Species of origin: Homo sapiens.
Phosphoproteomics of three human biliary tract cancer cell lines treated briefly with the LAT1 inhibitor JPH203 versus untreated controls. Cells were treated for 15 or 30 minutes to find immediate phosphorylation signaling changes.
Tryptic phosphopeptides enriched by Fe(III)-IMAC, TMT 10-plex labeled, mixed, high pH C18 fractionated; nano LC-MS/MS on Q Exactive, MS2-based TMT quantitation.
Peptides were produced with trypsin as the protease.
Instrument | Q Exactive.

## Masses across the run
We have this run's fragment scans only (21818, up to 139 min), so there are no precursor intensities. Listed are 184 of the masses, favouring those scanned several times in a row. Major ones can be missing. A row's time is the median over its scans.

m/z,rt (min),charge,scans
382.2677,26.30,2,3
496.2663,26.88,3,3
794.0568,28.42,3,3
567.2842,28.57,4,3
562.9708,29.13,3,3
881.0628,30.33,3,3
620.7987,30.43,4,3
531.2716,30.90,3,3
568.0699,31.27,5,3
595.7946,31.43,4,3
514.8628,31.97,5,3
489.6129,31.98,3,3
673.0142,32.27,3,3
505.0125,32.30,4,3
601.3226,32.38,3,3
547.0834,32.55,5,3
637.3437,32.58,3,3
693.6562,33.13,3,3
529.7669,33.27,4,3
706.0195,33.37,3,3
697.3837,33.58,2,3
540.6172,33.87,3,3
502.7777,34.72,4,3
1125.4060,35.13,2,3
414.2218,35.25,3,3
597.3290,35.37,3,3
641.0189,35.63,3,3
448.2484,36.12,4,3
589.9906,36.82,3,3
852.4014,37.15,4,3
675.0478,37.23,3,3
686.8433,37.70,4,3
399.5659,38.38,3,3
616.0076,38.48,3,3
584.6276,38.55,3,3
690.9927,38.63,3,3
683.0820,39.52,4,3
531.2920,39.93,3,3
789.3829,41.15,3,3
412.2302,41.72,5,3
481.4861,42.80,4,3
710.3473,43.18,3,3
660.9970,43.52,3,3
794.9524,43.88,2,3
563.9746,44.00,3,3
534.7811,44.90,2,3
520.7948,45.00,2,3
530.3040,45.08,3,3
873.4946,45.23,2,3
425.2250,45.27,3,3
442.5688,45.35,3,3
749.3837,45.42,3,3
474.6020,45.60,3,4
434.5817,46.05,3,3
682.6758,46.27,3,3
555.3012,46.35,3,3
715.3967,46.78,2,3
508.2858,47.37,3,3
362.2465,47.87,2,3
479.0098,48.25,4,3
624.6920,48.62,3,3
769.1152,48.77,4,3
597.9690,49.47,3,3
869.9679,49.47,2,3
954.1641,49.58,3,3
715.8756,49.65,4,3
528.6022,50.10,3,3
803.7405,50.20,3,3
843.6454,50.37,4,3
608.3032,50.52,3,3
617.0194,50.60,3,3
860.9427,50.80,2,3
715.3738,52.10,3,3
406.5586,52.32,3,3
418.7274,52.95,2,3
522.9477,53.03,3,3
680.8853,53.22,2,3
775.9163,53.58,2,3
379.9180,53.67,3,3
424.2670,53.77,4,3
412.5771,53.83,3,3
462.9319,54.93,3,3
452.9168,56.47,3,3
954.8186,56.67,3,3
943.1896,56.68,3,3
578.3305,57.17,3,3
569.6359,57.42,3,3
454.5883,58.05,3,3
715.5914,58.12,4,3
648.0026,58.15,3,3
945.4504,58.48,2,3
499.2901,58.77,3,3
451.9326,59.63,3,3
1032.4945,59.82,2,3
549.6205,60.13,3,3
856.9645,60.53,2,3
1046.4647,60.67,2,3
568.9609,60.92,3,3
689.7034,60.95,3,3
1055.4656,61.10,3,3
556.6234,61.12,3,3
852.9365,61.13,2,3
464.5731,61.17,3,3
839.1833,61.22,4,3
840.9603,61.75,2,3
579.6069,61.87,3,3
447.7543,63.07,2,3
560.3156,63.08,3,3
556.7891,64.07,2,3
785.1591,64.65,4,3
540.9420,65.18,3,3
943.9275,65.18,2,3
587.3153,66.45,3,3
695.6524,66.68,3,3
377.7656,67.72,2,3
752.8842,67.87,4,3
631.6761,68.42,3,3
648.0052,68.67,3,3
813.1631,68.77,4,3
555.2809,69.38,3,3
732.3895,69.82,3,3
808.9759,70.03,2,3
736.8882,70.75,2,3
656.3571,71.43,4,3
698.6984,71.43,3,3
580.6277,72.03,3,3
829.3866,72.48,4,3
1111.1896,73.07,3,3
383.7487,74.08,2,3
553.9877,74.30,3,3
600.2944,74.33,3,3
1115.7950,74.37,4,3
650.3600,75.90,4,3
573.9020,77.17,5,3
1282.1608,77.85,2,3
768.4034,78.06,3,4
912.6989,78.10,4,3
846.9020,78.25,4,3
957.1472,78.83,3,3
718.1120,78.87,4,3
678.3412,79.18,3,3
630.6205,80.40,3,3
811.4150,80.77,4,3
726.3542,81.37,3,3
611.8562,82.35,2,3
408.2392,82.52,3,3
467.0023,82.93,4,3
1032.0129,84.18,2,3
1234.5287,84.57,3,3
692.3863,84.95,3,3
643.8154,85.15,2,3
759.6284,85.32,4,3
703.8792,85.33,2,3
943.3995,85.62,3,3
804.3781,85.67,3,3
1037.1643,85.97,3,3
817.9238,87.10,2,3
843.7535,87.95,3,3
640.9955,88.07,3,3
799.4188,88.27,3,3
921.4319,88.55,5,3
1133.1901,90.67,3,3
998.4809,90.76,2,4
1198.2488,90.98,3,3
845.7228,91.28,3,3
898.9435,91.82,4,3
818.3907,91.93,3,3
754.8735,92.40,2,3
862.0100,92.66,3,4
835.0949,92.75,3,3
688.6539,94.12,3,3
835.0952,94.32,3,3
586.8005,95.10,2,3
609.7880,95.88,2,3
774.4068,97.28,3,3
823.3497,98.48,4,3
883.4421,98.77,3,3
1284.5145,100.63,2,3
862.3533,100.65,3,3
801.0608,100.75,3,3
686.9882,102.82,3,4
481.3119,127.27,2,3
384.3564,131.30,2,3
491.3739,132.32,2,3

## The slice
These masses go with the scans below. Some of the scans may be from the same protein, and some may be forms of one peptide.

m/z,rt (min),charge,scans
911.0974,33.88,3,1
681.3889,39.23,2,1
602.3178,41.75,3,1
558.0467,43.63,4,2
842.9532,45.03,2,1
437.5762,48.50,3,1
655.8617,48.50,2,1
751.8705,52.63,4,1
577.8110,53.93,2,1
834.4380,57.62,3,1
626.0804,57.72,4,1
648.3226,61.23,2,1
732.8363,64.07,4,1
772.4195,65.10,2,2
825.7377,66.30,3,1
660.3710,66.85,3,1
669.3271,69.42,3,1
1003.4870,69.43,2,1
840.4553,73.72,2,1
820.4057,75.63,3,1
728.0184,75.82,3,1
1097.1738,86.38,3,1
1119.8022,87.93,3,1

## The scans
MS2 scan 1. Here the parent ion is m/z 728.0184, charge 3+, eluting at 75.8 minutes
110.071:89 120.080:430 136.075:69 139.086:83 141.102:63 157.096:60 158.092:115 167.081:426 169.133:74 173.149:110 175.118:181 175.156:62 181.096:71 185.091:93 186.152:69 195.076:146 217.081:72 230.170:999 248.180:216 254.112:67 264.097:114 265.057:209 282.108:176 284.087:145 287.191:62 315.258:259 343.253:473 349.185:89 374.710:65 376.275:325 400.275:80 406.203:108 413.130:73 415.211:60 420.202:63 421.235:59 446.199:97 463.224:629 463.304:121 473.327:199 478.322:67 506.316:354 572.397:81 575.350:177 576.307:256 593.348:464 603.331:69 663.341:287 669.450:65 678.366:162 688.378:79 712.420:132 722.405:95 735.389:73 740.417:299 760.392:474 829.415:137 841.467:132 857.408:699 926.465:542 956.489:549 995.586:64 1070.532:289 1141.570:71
Fragment ions: none made
Candidate: not identified

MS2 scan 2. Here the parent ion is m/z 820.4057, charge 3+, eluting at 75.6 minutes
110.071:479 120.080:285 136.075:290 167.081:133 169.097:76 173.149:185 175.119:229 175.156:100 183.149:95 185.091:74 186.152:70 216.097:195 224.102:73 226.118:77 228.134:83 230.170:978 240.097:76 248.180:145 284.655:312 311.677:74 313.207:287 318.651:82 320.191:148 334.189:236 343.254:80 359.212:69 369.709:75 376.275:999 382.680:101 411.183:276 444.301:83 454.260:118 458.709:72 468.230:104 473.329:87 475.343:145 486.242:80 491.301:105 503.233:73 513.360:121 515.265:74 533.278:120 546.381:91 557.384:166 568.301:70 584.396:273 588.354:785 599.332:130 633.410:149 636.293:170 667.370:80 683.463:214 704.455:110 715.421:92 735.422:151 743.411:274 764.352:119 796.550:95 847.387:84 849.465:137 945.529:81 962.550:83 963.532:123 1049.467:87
Fragment ions:
- y1, 376.275
- y2, 491.301
- y3, 588.354
- y4, 735.422
- y5, 849.465
- y6, 962.550
- b1, 411.183
- b3, 636.293
- b4, 764.352
- y4-H2O²⁺, 359.212
- y6-NH3, 945.529
- b5-H2O, 847.387
- imm(F), 120.080
- intact tag, 230.170
Candidate: (+229.16)-T(+79.97)PQQTSASQQMLNFPDK(+229.16) [99%]
From: SWI/SNF complex subunit SMARCC2 (SMARCC2, Q8TAQ2)

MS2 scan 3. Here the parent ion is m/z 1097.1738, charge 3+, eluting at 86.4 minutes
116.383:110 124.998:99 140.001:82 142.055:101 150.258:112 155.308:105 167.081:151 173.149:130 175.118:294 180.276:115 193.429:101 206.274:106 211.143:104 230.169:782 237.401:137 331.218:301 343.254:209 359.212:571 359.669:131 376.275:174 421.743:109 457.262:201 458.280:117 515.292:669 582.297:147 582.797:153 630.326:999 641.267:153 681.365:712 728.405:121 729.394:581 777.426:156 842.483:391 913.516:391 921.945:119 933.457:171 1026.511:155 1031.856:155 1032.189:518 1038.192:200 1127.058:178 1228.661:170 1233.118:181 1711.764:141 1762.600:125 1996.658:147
Fragment ions:
- y1, 175.118
- y5, 515.292
- b1, 359.212
- b2, 458.280
- b4, 630.326
- b5, 729.394
- b6, 842.483
- b7, 913.516
- b10, 1228.661
- y7-H3PO4, 681.365
- a1, 331.218
- intact tag, 230.169
Candidate: (+229.16)-EVGDVIALSDITSSGAADRS(+79.97)QEPS(+79.97)PVGSR [25%]; else (+229.16)-EVGDVIALSDITS(+79.97)SGAADRSQEPS(+79.97)PVGSR [20%]; else (+229.16)-EVGDVIALSDITSS(+79.97)GAADRSQEPS(+79.97)PVGSR [20%]; else (+229.16)-EVGDVIALSDIT(+79.97)SSGAADRSQEPS(+79.97)PVGSR [15%]
From: Protein Aster-A (GRAMD1A, Q96CP6)

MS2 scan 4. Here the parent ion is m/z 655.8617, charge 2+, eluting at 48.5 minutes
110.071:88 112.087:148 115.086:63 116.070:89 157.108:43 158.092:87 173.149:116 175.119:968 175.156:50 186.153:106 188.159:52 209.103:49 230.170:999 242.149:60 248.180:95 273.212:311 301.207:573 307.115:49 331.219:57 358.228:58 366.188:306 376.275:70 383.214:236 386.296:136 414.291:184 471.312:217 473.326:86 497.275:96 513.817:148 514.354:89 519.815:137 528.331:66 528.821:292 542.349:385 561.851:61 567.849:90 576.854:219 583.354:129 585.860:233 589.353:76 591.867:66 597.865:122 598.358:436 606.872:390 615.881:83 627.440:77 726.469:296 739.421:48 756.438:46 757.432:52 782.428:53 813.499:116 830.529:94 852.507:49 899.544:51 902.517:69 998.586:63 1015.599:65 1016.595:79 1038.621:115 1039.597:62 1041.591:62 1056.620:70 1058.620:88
Fragment ions:
- y1, 175.119
- y2, 331.219
- b1, 301.207
- b2, 414.291
- b3, 471.312
- b4, 542.349
- b6, 726.469
- b7, 813.499
- y1-H2O, 157.108
- y1-NH3, 158.092
- b9-H3PO4, 1038.621
- b9-H3PO4²⁺, 519.815
- a1, 273.212
- a2, 386.296
- a4, 514.354
- parent-H3PO4²⁺, 606.872
- int. IGA, 242.149
- imm(R-NH3), 112.087
- intact tag, 230.170
Candidate: (+229.16)-AIGALASS(+79.97)RR [95%]
From: Leucine zipper protein 1 (LUZP1, Q86V48)

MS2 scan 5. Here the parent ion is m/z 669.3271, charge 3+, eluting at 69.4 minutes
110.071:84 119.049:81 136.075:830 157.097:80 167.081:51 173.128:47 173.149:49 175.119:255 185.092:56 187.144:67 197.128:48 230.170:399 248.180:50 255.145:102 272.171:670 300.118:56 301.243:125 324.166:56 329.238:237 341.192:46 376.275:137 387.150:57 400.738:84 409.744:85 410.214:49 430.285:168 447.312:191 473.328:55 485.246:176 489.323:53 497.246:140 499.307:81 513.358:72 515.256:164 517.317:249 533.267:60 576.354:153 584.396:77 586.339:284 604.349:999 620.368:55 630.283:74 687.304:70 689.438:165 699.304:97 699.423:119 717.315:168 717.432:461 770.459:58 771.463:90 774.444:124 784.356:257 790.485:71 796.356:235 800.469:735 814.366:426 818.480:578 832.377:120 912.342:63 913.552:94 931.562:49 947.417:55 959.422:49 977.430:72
Fragment ions:
- y1, 175.119
- y2, 272.171
- y8, 912.342
- b1, 329.238
- b2, 430.285
- b3, 517.317
- b4, 604.349
- b5, 717.432
- b6, 818.480
- b7, 931.562
- y2-NH3, 255.145
- y3-H3PO4, 341.192
- y5-H3PO4, 515.256
- y6-H3PO4, 630.283
- y7-H3PO4, 717.315
- y8-H3PO4, 814.366
- y9-H3PO4, 977.430
- b3-H2O, 499.307
- b4-H2O, 586.339
- b5-H2O, 699.423
- b6-H2O, 800.469
- b7-H2O, 913.552
- a1, 301.243
- a3, 489.323
- a4, 576.354
- a5, 689.438
- a6, 790.485
- int. PS-CO, 157.097
- int. PS-H2O, 167.081
- int. PS, 185.092
- int. PSD, 300.118
- int. PSDS, 387.150
- imm(Y), 136.075
- intact tag, 230.170
Candidate: (+229.16)-VTSSITIYPSDSSS(+79.97)PR [90%]
From: Leucine zipper protein 1 (LUZP1, Q86V48)

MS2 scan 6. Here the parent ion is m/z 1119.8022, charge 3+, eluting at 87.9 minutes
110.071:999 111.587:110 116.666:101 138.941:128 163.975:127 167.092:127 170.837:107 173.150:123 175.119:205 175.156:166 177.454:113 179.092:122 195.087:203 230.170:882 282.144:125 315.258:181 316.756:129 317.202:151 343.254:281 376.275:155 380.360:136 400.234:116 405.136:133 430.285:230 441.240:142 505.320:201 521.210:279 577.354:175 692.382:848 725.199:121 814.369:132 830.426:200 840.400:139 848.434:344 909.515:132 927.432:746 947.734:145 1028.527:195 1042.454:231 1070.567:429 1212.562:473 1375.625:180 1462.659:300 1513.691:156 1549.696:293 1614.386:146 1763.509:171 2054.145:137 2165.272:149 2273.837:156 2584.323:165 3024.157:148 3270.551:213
Fragment ions:
- y1, 175.119
- y7, 840.400
- y8, 927.432
- y9, 1042.454
- y11, 1212.562
- y12, 1375.625
- y13, 1462.659
- y14, 1549.696
- b1, 343.254
- b2, 430.285
- b3, 577.354
- b4, 692.382
- b6-H3PO4, 848.434
- a1, 315.258
- int. GH-CO, 167.092
- int. GH, 195.087
- imm(H), 110.071
- intact tag, 230.170
Candidate: (+229.16)-LSFDSS(+79.97)PTS(+79.97)STDGHSSYGLDSGFC(+57.02)TISR [20%]; else (+229.16)-LSFDSS(+79.97)PTSS(+79.97)TDGHSSYGLDSGFC(+57.02)TISR [20%]; else (+229.16)-LSFDSS(+79.97)PTSST(+79.97)DGHSSYGLDSGFC(+57.02)TISR [15%]; else (+229.16)-LSFDSS(+79.97)PT(+79.97)SSTDGHSSYGLDSGFC(+57.02)TISR [15%]
From: Cdc42 effector protein 1 (CDC42EP1, Q00587), if the peptide is right

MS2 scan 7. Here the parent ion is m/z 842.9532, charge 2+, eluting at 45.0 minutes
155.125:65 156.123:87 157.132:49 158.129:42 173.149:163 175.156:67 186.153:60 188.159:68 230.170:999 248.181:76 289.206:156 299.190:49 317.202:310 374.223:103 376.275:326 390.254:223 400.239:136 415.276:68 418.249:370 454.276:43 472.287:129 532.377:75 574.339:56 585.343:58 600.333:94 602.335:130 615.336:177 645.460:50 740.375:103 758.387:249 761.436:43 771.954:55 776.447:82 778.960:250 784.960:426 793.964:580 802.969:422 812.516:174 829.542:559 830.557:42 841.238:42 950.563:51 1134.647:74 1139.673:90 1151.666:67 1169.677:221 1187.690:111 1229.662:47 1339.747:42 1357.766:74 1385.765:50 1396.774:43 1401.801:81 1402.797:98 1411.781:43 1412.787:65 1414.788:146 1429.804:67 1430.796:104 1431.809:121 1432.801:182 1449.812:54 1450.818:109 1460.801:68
Fragment ions:
- y1, 376.275
- y2, 532.377
- y3, 645.460
- y5, 829.542
- y5²⁺, 415.276
- b1, 317.202
- b2, 418.249
- b4, 602.335
- y5-NH3, 812.516
- y9-H3PO4, 1169.677
- y9-H3PO4²⁺, 585.343
- b2-H2O, 400.239
- b6-H3PO4, 758.387
- a1, 289.206
- a2, 390.254
- a4, 574.339
- parent-H3PO4²⁺, 793.964
- int. PSLR, 454.276
- intact tag, 230.170
Candidate: (+229.16)-STPSSS(+79.97)PSLRK(+229.16) [90%]; else (+229.16)-STPSS(+79.97)SPSLRK(+229.16) [10%]
From: Protein Aster-A (GRAMD1A, Q96CP6)

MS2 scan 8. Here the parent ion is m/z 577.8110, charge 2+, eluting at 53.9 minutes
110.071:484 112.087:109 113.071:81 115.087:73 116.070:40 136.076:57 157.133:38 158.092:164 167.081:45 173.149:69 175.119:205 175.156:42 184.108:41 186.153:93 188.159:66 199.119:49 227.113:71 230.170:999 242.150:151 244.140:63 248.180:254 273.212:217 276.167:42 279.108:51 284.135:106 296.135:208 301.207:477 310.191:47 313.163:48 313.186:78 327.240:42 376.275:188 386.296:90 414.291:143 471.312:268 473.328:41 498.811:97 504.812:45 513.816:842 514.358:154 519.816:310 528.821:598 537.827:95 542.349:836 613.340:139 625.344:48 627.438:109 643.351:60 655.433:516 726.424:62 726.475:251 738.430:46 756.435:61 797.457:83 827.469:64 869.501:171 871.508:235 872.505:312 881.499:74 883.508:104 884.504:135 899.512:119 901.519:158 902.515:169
Against scan 4, this peptide measures about 156.10 Da lighter. Shared peaks include that scan's b1, b2, b3, b4, b6 and y1.
Fragment ions:
- y1, 175.119
- b1, 301.207
- b2, 414.291
- b3, 471.312
- b4, 542.349
- b5, 655.433
- b6, 726.475
- y1-NH3, 158.092
- y2-H3PO4, 244.140
- y7-H3PO4, 643.351
- y8-H3PO4, 756.435
- a1, 273.212
- a2, 386.296
- a4, 514.358
- a5, 627.438
- parent-H3PO4²⁺, 528.821
- int. IGA, 242.150
- int. GALA, 313.186
- imm(R-NH3), 112.087
- intact tag, 230.170
Candidate: (+229.16)-AIGALASS(+79.97)R [90%]; else (+229.16)-AIGALAS(+79.97)SR [5%]
From: Leucine zipper protein 1 (LUZP1, Q86V48)

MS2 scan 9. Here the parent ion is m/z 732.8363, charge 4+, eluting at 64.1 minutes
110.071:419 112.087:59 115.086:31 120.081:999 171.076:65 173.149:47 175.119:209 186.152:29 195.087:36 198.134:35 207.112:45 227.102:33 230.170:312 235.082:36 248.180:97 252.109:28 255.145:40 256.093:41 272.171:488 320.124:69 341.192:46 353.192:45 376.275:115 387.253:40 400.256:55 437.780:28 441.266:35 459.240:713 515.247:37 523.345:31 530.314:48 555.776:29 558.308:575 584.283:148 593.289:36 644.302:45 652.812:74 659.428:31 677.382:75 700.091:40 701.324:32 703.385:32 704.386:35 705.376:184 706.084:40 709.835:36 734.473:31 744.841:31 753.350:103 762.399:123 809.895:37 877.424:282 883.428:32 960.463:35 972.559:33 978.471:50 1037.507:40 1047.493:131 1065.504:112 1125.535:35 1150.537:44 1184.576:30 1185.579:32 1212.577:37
Fragment ions:
- y1, 175.119
- y2, 272.171
- b3, 459.240
- b4, 558.308
- b5, 705.376
- b6, 762.399
- b7, 877.424
- b8, 978.471
- b9, 1065.504
- b10, 1212.577
- y2-NH3, 255.145
- y3-H3PO4, 341.192
- y11-H3PO4²⁺, 555.776
- y12-H3PO4²⁺, 584.283
- y13-H3PO4²⁺, 652.812
- y14-H3PO4²⁺, 709.835
- y15-H3PO4²⁺, 753.350
- y16-H3PO4²⁺, 809.895
- y17-H3PO4²⁺, 883.428
- b8-H2O, 960.463
- b9-H2O, 1047.493
- a4, 530.314
- a5, 677.382
- a9, 1037.507
- a10, 1184.576
- int. HG, 195.087
- int. NH, 252.109
- int. FGD, 320.124
- imm(H), 110.071
- imm(R-NH3), 112.087
- imm(F), 120.081
- intact tag, 230.170
- a10 M+1, 1185.579
Candidate: (+229.16)-GGDVFGDTSFLSNHGGSSGSTHRS(+79.97)PR [95%]
From: Cdc42 effector protein 1 (CDC42EP1, Q00587)

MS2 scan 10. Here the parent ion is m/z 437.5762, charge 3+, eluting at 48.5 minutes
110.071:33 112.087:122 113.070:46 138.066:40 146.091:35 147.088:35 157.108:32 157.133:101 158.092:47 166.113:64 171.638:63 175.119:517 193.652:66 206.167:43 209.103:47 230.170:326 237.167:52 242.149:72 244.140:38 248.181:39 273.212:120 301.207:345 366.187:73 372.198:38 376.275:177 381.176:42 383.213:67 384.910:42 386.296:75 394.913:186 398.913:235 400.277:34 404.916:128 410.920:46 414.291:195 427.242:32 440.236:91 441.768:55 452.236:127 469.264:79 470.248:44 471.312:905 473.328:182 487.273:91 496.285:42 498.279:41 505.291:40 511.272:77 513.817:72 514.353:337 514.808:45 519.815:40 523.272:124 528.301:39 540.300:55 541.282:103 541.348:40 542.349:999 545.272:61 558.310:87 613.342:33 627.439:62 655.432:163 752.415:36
Fragment ions:
- y1, 175.119
- y2²⁺, 166.113
- b1, 301.207
- b2, 414.291
- b3, 471.312
- b4, 542.349
- b5, 655.432
- y1-H2O, 157.108
- y1-NH3, 158.092
- y4-H3PO4, 487.273
- y4-H3PO4²⁺, 244.140
- y5-H3PO4, 558.310
- b9-H3PO4²⁺, 519.815
- a1, 273.212
- a2, 386.296
- a4, 514.353
- a5, 627.439
- parent-H3PO4³⁺, 404.916
- int. IGA, 242.149
- imm(R-NH3), 112.087
- intact tag, 230.170
Candidate: (+229.16)-AIGALASS(+79.97)RR [50%]; else (+229.16)-AIGALAS(+79.97)SRR [50%]
From: Leucine zipper protein 1 (LUZP1, Q86V48)

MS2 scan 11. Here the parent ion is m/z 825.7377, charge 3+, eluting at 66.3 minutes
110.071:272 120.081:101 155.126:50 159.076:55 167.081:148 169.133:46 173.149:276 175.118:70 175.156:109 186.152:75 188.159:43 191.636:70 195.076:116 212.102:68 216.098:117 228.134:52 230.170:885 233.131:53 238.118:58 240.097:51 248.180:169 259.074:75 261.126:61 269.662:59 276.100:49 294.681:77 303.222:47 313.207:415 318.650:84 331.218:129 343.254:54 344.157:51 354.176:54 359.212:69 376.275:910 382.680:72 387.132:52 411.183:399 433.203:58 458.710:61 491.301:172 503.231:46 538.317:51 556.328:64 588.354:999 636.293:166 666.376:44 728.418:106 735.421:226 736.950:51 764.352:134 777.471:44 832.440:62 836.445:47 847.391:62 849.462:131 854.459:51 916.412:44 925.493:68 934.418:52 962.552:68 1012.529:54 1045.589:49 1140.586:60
Compared with scan 2, the neutral mass is about 16.00 Da heavier. Shared peaks include that scan's b3, b4, y1, y2, y3, y4, y5 and y6.
Fragment ions:
- y1, 376.275
- y2, 491.301
- y3, 588.354
- y3²⁺, 294.681
- y4, 735.421
- y5, 849.462
- y6, 962.552
- b1, 411.183
- b3, 636.293
- b4, 764.352
- y4-H2O²⁺, 359.212
- y5-NH3, 832.440
- y7-CH4SO, 1045.589
- b3-H3PO4, 538.317
- b4-H3PO4, 666.376
- b5-H2O, 847.391
- b6-H3PO4, 854.459
- b6-H2O, 934.418
- b7-H3PO4, 925.493
- b8-H3PO4, 1012.529
- b9-H3PO4, 1140.586
- int. SA, 159.076
- int. SQ, 216.098
- int. LN, 228.134
- int. M(+15.99)L-CO, 233.131
- int. M(+15.99)L, 261.126
- int. QM(+15.99), 276.100
- int. SQQ, 344.157
- int. PQQ, 354.176
- imm(F), 120.081
- intact tag, 230.170
Candidate: (+229.16)-T(+79.97)PQQTSASQQM(+15.99)LNFPDK(+229.16) [99%]
From: SWI/SNF complex subunit SMARCC2 (SMARCC2, Q8TAQ2)

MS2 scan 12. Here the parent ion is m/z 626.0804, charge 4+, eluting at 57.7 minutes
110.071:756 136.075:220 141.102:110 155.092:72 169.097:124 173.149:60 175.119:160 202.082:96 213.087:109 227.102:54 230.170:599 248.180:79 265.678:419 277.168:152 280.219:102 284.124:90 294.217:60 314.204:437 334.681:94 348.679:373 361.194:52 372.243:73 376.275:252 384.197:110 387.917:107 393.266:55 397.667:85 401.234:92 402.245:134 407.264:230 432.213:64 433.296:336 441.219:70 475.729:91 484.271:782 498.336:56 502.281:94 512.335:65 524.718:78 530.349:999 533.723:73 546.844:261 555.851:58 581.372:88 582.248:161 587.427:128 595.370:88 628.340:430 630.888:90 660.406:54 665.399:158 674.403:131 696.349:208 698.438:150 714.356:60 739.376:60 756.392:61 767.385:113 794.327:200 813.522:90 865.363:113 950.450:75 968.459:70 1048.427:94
Fragment ions:
- y1, 175.119
- y4, 402.245
- y6, 628.340
- y7, 756.392
- b1, 587.427
- b1²⁺, 294.217
- b3, 813.522
- b3²⁺, 407.264
- b5²⁺, 512.335
- y7-NH3, 739.376
- b6-H3PO4²⁺, 546.844
- b7-H3PO4²⁺, 595.370
- b8-H3PO4²⁺, 630.888
- b9-H3PO4²⁺, 674.403
- int. PEG, 284.124
- imm(H), 110.071
- imm(Y), 136.075
- intact tag, 230.170
Candidate: (+229.16)-K(+229.16)PEPLS(+79.97)PASYHQPEGVAR [98%]
From: Microtubule cross-linking factor 2 (MTCL2, O94964)

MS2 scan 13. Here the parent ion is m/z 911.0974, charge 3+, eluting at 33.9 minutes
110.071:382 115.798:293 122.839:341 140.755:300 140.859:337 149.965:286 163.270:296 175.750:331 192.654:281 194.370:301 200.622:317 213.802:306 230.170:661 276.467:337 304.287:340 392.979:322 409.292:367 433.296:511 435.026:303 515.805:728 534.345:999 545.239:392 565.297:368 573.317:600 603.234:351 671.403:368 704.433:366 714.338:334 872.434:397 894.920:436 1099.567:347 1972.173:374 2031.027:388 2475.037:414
Fragment ions:
- y2, 433.296
- y3, 534.345
- y4, 671.403
- b5²⁺, 515.805
- b6²⁺, 573.317
- b8²⁺, 714.338
- b12-H3PO4²⁺, 894.920
- imm(H), 110.071
- intact tag, 230.170
Candidate: (+229.16)-GRK(+229.16)DDDS(+79.97)DDESQSSHTGK(+229.16) [80%]; else (+229.16)-GRK(+229.16)DDDSDDES(+79.97)QSSHTGK(+229.16) [5%]
From: E3 UFM1-protein ligase 1 (UFL1, O94874)

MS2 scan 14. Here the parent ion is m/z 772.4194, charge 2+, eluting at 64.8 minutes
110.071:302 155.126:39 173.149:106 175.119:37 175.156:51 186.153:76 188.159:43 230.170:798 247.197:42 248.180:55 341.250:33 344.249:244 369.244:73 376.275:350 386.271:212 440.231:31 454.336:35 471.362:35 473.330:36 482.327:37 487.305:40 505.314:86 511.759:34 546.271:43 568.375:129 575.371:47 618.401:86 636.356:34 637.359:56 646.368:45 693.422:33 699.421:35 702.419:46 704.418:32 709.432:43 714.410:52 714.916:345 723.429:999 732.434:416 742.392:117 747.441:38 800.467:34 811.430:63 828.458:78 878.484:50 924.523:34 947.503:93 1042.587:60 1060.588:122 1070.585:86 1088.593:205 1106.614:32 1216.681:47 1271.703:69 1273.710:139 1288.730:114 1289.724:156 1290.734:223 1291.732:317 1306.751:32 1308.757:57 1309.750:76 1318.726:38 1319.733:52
Fragment ions:
- y1, 376.275
- y2, 505.314
- y3, 618.401
- y4, 747.441
- y5, 878.484
- b1, 386.271
- y2-H2O, 487.305
- y6-H3PO4, 947.503
- y7-H3PO4, 1060.588
- b2-NH3, 482.327
- b3-H3PO4, 568.375
- b4-H3PO4, 699.421
- b5-H3PO4, 828.458
- b7-H3PO4, 1070.585
- a2, 471.362
- parent-H3PO4²⁺, 723.429
- intact tag, 230.170
Candidate: (+229.16)-RLS(+79.97)MEIEK(+229.16) [99%]
From: Merlin (NF2, P35240)

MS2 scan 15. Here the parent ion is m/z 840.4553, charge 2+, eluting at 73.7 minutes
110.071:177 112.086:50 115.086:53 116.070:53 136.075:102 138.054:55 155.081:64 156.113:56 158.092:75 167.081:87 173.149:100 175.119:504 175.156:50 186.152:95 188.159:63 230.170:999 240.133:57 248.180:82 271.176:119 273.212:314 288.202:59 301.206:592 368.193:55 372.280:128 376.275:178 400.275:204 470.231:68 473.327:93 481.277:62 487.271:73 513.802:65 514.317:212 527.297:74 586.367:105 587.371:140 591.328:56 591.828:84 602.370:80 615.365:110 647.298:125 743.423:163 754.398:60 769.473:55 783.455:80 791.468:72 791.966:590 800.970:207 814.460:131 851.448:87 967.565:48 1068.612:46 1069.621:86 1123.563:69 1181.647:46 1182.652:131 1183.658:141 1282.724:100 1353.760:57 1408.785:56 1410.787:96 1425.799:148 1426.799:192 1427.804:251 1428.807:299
Fragment ions:
- y1, 175.119
- y2, 288.202
- y6, 586.367
- b1, 301.206
- b2, 400.275
- b3, 514.317
- b4, 615.365
- b5, 743.423
- b6, 814.460
- y1-NH3, 158.092
- y2-NH3, 271.176
- y10-H3PO4, 967.565
- y11-H3PO4, 1068.612
- y12-H3PO4, 1182.652
- y12-H3PO4²⁺, 591.828
- b11-H3PO4, 1181.647
- a1, 273.212
- a2, 372.280
- a4, 587.371
- parent-H3PO4²⁺, 791.468
- imm(R-NH3), 112.086
- intact tag, 230.170
- y12-H3PO4 M+1, 1183.658
Candidate: (+229.16)-AVNTQALS(+79.97)GAGILR [99%]
From: Sorting nexin-2 (SNX2, O60749)

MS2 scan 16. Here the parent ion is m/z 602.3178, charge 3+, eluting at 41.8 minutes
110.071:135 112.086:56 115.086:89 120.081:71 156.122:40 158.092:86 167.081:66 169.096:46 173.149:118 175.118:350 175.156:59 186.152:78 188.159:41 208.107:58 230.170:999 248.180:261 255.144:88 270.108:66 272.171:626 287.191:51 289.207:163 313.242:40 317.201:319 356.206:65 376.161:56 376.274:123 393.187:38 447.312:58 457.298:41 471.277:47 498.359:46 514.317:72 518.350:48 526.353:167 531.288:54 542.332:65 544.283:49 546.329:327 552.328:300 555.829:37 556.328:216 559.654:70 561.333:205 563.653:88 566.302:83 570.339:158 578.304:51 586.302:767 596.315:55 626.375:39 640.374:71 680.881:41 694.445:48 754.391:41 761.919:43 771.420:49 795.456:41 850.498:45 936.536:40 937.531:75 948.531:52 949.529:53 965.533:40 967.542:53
Fragment ions:
- y1, 175.118
- y2, 272.171
- b1, 317.201
- b3, 471.277
- b4, 586.302
- b6, 754.391
- b7²⁺, 556.328
- b9²⁺, 640.374
- y1-NH3, 158.092
- y2-NH3, 255.144
- y9-H3PO4²⁺, 561.333
- a1, 289.207
- parent-H2O³⁺, 596.315
- int. PGD, 270.108
- int. PAK(+229.16), 526.353
- int. PAK(+229.16)PA, 694.445
- int. PGDPAK(+229.16), 795.456
- imm(R-NH3), 112.086
- intact tag, 230.170
Candidate: (+229.16)-SPGDPAK(+229.16)PASS(+79.97)PR [90%]; else (+229.16)-SPGDPAK(+229.16)PAS(+79.97)SPR [10%]
From: Holliday junction recognition protein (HJURP, Q8NCD3)

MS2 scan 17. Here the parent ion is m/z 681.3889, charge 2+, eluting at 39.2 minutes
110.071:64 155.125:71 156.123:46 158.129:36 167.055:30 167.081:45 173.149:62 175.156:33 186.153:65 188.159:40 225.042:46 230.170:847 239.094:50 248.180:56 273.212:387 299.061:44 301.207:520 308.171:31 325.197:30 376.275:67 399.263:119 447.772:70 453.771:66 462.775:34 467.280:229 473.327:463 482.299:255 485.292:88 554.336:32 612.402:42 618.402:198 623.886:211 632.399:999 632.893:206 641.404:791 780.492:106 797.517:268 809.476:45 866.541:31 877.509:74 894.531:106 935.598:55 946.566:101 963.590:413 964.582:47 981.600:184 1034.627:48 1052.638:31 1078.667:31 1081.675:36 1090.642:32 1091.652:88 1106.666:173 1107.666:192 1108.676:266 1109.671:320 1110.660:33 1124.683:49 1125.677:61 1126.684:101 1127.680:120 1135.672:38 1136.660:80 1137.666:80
Fragment ions:
- y1, 376.275
- y2, 473.327
- y5, 797.517
- y5²⁺, 399.263
- b1, 301.207
- y3-NH3, 612.402
- y5-NH3, 780.492
- y6-H3PO4, 866.541
- y7-H3PO4, 963.590
- y7-H3PO4²⁺, 482.299
- b3-H3PO4, 467.280
- a1, 273.212
- parent-H3PO4²⁺, 632.399
- int. PAR, 325.197
- intact tag, 230.170
Candidate: (+229.16)-APS(+79.97)PARPK(+229.16) [99%]
From: Microtubule cross-linking factor 2 (MTCL2, O94964)

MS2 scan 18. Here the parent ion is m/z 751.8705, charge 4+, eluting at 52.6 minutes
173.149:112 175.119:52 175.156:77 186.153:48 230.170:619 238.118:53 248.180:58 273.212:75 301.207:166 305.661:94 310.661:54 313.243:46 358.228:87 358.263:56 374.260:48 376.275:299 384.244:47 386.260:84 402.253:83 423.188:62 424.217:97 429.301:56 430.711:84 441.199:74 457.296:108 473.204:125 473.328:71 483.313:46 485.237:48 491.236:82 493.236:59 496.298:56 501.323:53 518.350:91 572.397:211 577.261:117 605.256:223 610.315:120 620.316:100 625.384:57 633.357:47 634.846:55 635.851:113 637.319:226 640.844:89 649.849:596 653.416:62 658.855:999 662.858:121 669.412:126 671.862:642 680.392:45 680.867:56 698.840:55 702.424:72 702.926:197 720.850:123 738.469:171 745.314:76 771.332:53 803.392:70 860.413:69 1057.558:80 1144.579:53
Fragment ions: none made
Candidate: no reliable match

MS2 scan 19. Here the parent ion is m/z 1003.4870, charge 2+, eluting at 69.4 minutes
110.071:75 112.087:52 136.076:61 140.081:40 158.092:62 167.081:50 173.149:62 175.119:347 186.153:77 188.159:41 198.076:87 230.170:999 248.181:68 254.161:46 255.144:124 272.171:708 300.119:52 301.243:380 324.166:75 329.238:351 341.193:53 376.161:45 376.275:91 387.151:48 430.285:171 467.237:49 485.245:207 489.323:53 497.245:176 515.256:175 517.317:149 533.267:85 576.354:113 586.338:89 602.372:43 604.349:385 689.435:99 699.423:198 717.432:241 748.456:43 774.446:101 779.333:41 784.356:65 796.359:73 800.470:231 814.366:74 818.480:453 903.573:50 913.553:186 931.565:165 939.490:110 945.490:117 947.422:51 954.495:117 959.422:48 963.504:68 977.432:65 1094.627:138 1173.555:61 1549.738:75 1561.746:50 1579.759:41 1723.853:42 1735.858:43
The same neutral mass as scan 5, at another charge and at about the same time. Recurring here: that scan's b2, b3, b4, b5, b6, b7, y1 and y2.
Fragment ions:
- y1, 175.119
- y2, 272.171
- b1, 329.238
- b2, 430.285
- b3, 517.317
- b4, 604.349
- b5, 717.432
- b6, 818.480
- b7, 931.565
- b8, 1094.627
- y1-NH3, 158.092
- y2-H2O, 254.161
- y2-NH3, 255.144
- y3-H3PO4, 341.193
- y5-H3PO4, 515.256
- y8-H3PO4, 814.366
- y9-H3PO4, 977.432
- y15-H3PO4, 1579.759
- b4-H2O, 586.338
- b5-H2O, 699.423
- b6-H2O, 800.470
- b7-H2O, 913.553
- a1, 301.243
- a3, 489.323
- a4, 576.354
- a5, 689.435
- a7, 903.573
- parent-H3PO4²⁺, 954.495
- int. PSD, 300.119
- int. PSDS, 387.151
- imm(R-NH3), 112.087
- imm(Y), 136.076
- intact tag, 230.170
Candidate: (+229.16)-VTSSITIYPSDSSS(+79.97)PR [95%]
From: Leucine zipper protein 1 (LUZP1, Q86V48)

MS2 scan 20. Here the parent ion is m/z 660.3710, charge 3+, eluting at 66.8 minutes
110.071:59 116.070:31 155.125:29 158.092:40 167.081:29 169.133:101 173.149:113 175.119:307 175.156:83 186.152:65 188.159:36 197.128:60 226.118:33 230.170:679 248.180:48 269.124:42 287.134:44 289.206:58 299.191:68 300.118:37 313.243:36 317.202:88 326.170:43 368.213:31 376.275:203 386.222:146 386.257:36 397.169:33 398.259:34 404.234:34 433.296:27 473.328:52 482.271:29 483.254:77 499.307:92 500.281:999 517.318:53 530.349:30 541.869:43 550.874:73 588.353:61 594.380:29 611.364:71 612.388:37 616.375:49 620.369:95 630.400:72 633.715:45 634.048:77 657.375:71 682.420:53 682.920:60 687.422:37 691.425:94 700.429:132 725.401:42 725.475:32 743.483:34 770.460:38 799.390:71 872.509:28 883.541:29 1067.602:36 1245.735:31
Fragment ions:
- y1, 175.119
- y4, 500.281
- b1, 317.202
- b2, 404.234
- b3, 517.318
- b4, 630.400
- b5, 743.483
- b6²⁺, 550.874
- y1-NH3, 158.092
- y2-NH3, 287.134
- y4-H2O, 482.271
- y4-NH3, 483.254
- b2-H2O, 386.222
- b3-H2O, 499.307
- b4-H2O, 612.388
- b5-H2O, 725.475
- b6-H2O²⁺, 541.869
- b9-H3PO4²⁺, 691.425
- a1, 289.206
- int. PV-CO, 169.133
- int. PV, 197.128
- int. PVE, 326.170
- intact tag, 230.170
Candidate: (+229.16)-SSIIIK(+229.16)PS(+79.97)DPVER [95%]
From: Leucine zipper protein 1 (LUZP1, Q86V48)

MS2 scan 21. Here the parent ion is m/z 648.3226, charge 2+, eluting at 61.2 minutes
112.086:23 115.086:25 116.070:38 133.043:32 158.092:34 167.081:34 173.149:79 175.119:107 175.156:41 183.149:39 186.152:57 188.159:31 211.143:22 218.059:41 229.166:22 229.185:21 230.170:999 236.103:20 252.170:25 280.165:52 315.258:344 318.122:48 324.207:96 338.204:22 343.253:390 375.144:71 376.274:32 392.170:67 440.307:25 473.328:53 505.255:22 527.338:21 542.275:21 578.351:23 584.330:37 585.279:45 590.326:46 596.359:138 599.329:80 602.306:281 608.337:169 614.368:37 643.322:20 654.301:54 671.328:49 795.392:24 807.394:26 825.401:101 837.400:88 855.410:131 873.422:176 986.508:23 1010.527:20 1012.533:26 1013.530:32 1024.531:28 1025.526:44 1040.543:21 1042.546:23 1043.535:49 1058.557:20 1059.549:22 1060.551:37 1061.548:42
Fragment ions:
- y1, 175.119
- y3, 392.170
- y4, 505.255
- y5, 602.306
- b1, 343.253
- b2, 440.307
- b3, 527.338
- y1-NH3, 158.092
- y2-NH3, 318.122
- y3-NH3, 375.144
- y5-NH3, 585.279
- y6-H3PO4, 671.328
- y8-H3PO4, 855.410
- b4-H3PO4, 596.359
- a1, 315.258
- parent-H3PO4²⁺, 599.329
- imm(R-NH3), 112.086
- imm(C(cam)), 133.043
- intact tag, 230.170
Candidate: (+229.16)-LPSS(+79.97)PLGC(+57.02)R [99%]
From: Holliday junction recognition protein (HJURP, Q8NCD3)

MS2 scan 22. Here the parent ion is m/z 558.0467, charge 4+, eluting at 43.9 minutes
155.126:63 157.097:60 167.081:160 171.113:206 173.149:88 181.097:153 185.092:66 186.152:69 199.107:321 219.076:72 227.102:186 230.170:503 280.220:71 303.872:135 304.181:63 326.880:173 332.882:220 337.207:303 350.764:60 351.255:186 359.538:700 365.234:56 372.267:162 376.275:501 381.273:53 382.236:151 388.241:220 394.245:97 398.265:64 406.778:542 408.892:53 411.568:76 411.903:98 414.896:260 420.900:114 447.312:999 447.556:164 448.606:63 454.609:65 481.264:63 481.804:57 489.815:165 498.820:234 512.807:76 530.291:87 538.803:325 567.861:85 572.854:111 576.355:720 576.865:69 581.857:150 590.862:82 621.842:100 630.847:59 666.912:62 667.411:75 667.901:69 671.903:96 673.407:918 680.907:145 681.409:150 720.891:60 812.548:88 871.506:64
Fragment ions:
- y1, 376.275
- y2, 447.312
- y3, 576.355
- y4, 673.407
- y4²⁺, 337.207
- y6, 871.506
- b2²⁺, 372.267
- b3³⁺, 304.181
- b3-H3PO4, 812.548
- b3-H3PO4²⁺, 406.778
- b5-H3PO4²⁺, 538.803
- b7-H3PO4²⁺, 630.847
- int. PS-CO, 157.097
- int. PS-H2O, 167.081
- int. PT-CO, 171.113
- int. PT-H2O, 181.097
- int. PS, 185.092
- int. PT, 199.107
- int. PE, 227.102
- intact tag, 230.170
Candidate: (+229.16)-K(+229.16)RS(+79.97)PS(+79.97)PSPTPEAK(+229.16) [60%]; else (+229.16)-K(+229.16)RS(+79.97)PSPS(+79.97)PTPEAK(+229.16) [35%]
From: SWI/SNF complex subunit SMARCC2 (SMARCC2, Q8TAQ2)

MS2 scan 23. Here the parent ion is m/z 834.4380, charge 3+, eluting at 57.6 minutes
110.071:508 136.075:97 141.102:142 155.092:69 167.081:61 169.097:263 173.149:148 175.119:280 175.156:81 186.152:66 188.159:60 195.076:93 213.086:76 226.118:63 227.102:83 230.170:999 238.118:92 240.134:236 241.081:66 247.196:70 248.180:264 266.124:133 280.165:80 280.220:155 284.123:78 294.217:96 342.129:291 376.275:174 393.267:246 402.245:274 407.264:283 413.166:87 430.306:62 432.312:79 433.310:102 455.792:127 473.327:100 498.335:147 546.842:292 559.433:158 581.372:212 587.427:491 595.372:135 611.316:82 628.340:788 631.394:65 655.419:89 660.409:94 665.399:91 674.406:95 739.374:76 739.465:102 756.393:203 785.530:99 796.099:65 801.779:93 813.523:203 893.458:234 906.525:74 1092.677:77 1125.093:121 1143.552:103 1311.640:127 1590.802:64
The same neutral mass as scan 12, in a different charge state and at about the same time. Recurring here: scan 12's b1, b1²⁺, b3, b3²⁺, y1, y4, y6 and y7.
Fragment ions:
- y1, 175.119
- y4, 402.245
- y6, 628.340
- y7, 756.393
- y8, 893.458
- y10, 1143.552
- y12, 1311.640
- b1, 587.427
- b1²⁺, 294.217
- b3, 813.523
- b3²⁺, 407.264
- b4²⁺, 455.792
- y6-NH3, 611.316
- y7-NH3, 739.374
- b6-H3PO4, 1092.677
- b6-H3PO4²⁺, 546.842
- b7-H3PO4²⁺, 595.372
- b9-H3PO4²⁺, 674.406
- a1, 559.433
- a3, 785.530
- parent-H3PO4³⁺, 801.779
- int. PA-CO, 141.102
- int. PA, 169.097
- int. QP, 226.118
- int. PE, 227.102
- int. HQ, 266.124
- int. PEG, 284.123
- imm(H), 110.071
- imm(Y), 136.075
- intact tag, 230.170
Candidate: (+229.16)-K(+229.16)PEPLS(+79.97)PASYHQPEGVAR [99%]
From: Microtubule cross-linking factor 2 (MTCL2, O94964)

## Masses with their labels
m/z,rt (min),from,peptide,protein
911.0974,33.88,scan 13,(+229.16)-GRK(+229.16)DDDS(+79.97)DDESQSSHTGK(+229.16) (site uncertain),UFL1
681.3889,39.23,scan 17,(+229.16)-APS(+79.97)PARPK(+229.16),MTCL2
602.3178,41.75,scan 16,(+229.16)-SPGDPAK(+229.16)PASS(+79.97)PR (site uncertain),HJURP
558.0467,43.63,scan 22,(+229.16)-K(+229.16)RS(+79.97)PS(+79.97)PSPTPEAK(+229.16) (site uncertain),SMARCC2
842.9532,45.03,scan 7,(+229.16)-STPSSS(+79.97)PSLRK(+229.16) (site uncertain),GRAMD1A
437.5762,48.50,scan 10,(+229.16)-AIGALASS(+79.97)RR (site uncertain),LUZP1
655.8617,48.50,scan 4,(+229.16)-AIGALASS(+79.97)RR,LUZP1
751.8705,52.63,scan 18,not assigned,-
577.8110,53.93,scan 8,(+229.16)-AIGALASS(+79.97)R (site uncertain),LUZP1
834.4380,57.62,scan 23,(+229.16)-K(+229.16)PEPLS(+79.97)PASYHQPEGVAR,MTCL2
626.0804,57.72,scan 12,(+229.16)-K(+229.16)PEPLS(+79.97)PASYHQPEGVAR,MTCL2
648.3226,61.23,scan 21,(+229.16)-LPSS(+79.97)PLGC(+57.02)R,HJURP
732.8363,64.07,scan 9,(+229.16)-GGDVFGDTSFLSNHGGSSGSTHRS(+79.97)PR,CDC42EP1
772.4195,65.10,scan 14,(+229.16)-RLS(+79.97)MEIEK(+229.16),NF2
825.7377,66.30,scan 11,(+229.16)-T(+79.97)PQQTSASQQM(+15.99)LNFPDK(+229.16),SMARCC2
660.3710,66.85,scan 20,(+229.16)-SSIIIK(+229.16)PS(+79.97)DPVER,LUZP1
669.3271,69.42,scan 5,(+229.16)-VTSSITIYPSDSSS(+79.97)PR,LUZP1
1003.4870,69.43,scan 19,(+229.16)-VTSSITIYPSDSSS(+79.97)PR,LUZP1
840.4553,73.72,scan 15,(+229.16)-AVNTQALS(+79.97)GAGILR,SNX2
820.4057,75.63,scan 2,(+229.16)-T(+79.97)PQQTSASQQMLNFPDK(+229.16),SMARCC2
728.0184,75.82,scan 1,not assigned,-
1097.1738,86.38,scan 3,(+229.16)-EVGDVIALSDITSSGAADRS(+79.97)QEPS(+79.97)PVGSR (site uncertain),GRAMD1A
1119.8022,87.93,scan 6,(+229.16)-LSFDSS(+79.97)PTS(+79.97)STDGHSSYGLDSGFC(+57.02)TISR (only a guess),"CDC42EP1, if the peptide is right"

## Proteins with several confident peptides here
- Scans 2, 11 and 22: 2 peptides of SWI/SNF complex subunit SMARCC2 (SMARCC2, Q8TAQ2). These scans cover residues 300-312 and 548-564 of its 1214 residues.
- Scans 3 and 7: 2 peptides of Protein Aster-A (GRAMD1A, Q96CP6). These scans cover residues 11-21 and 244-272 of its 724 residues.
- Scans 4, 5, 8, 10, 19 and 20: 4 peptides of Leucine zipper protein 1 (LUZP1, Q86V48). These scans cover residues 563-572, 792-807 and 877-889 of its 1076 residues.
- Scans 12, 17 and 23: 2 peptides of Microtubule cross-linking factor 2 (MTCL2, O94964). These scans cover residues 33-40 and 1553-1570 of its 1661 residues.
- Scans 16 and 21: 2 peptides of Holliday junction recognition protein (HJURP, Q8NCD3). These scans cover residues 201-213 and 639-647 of its 748 residues.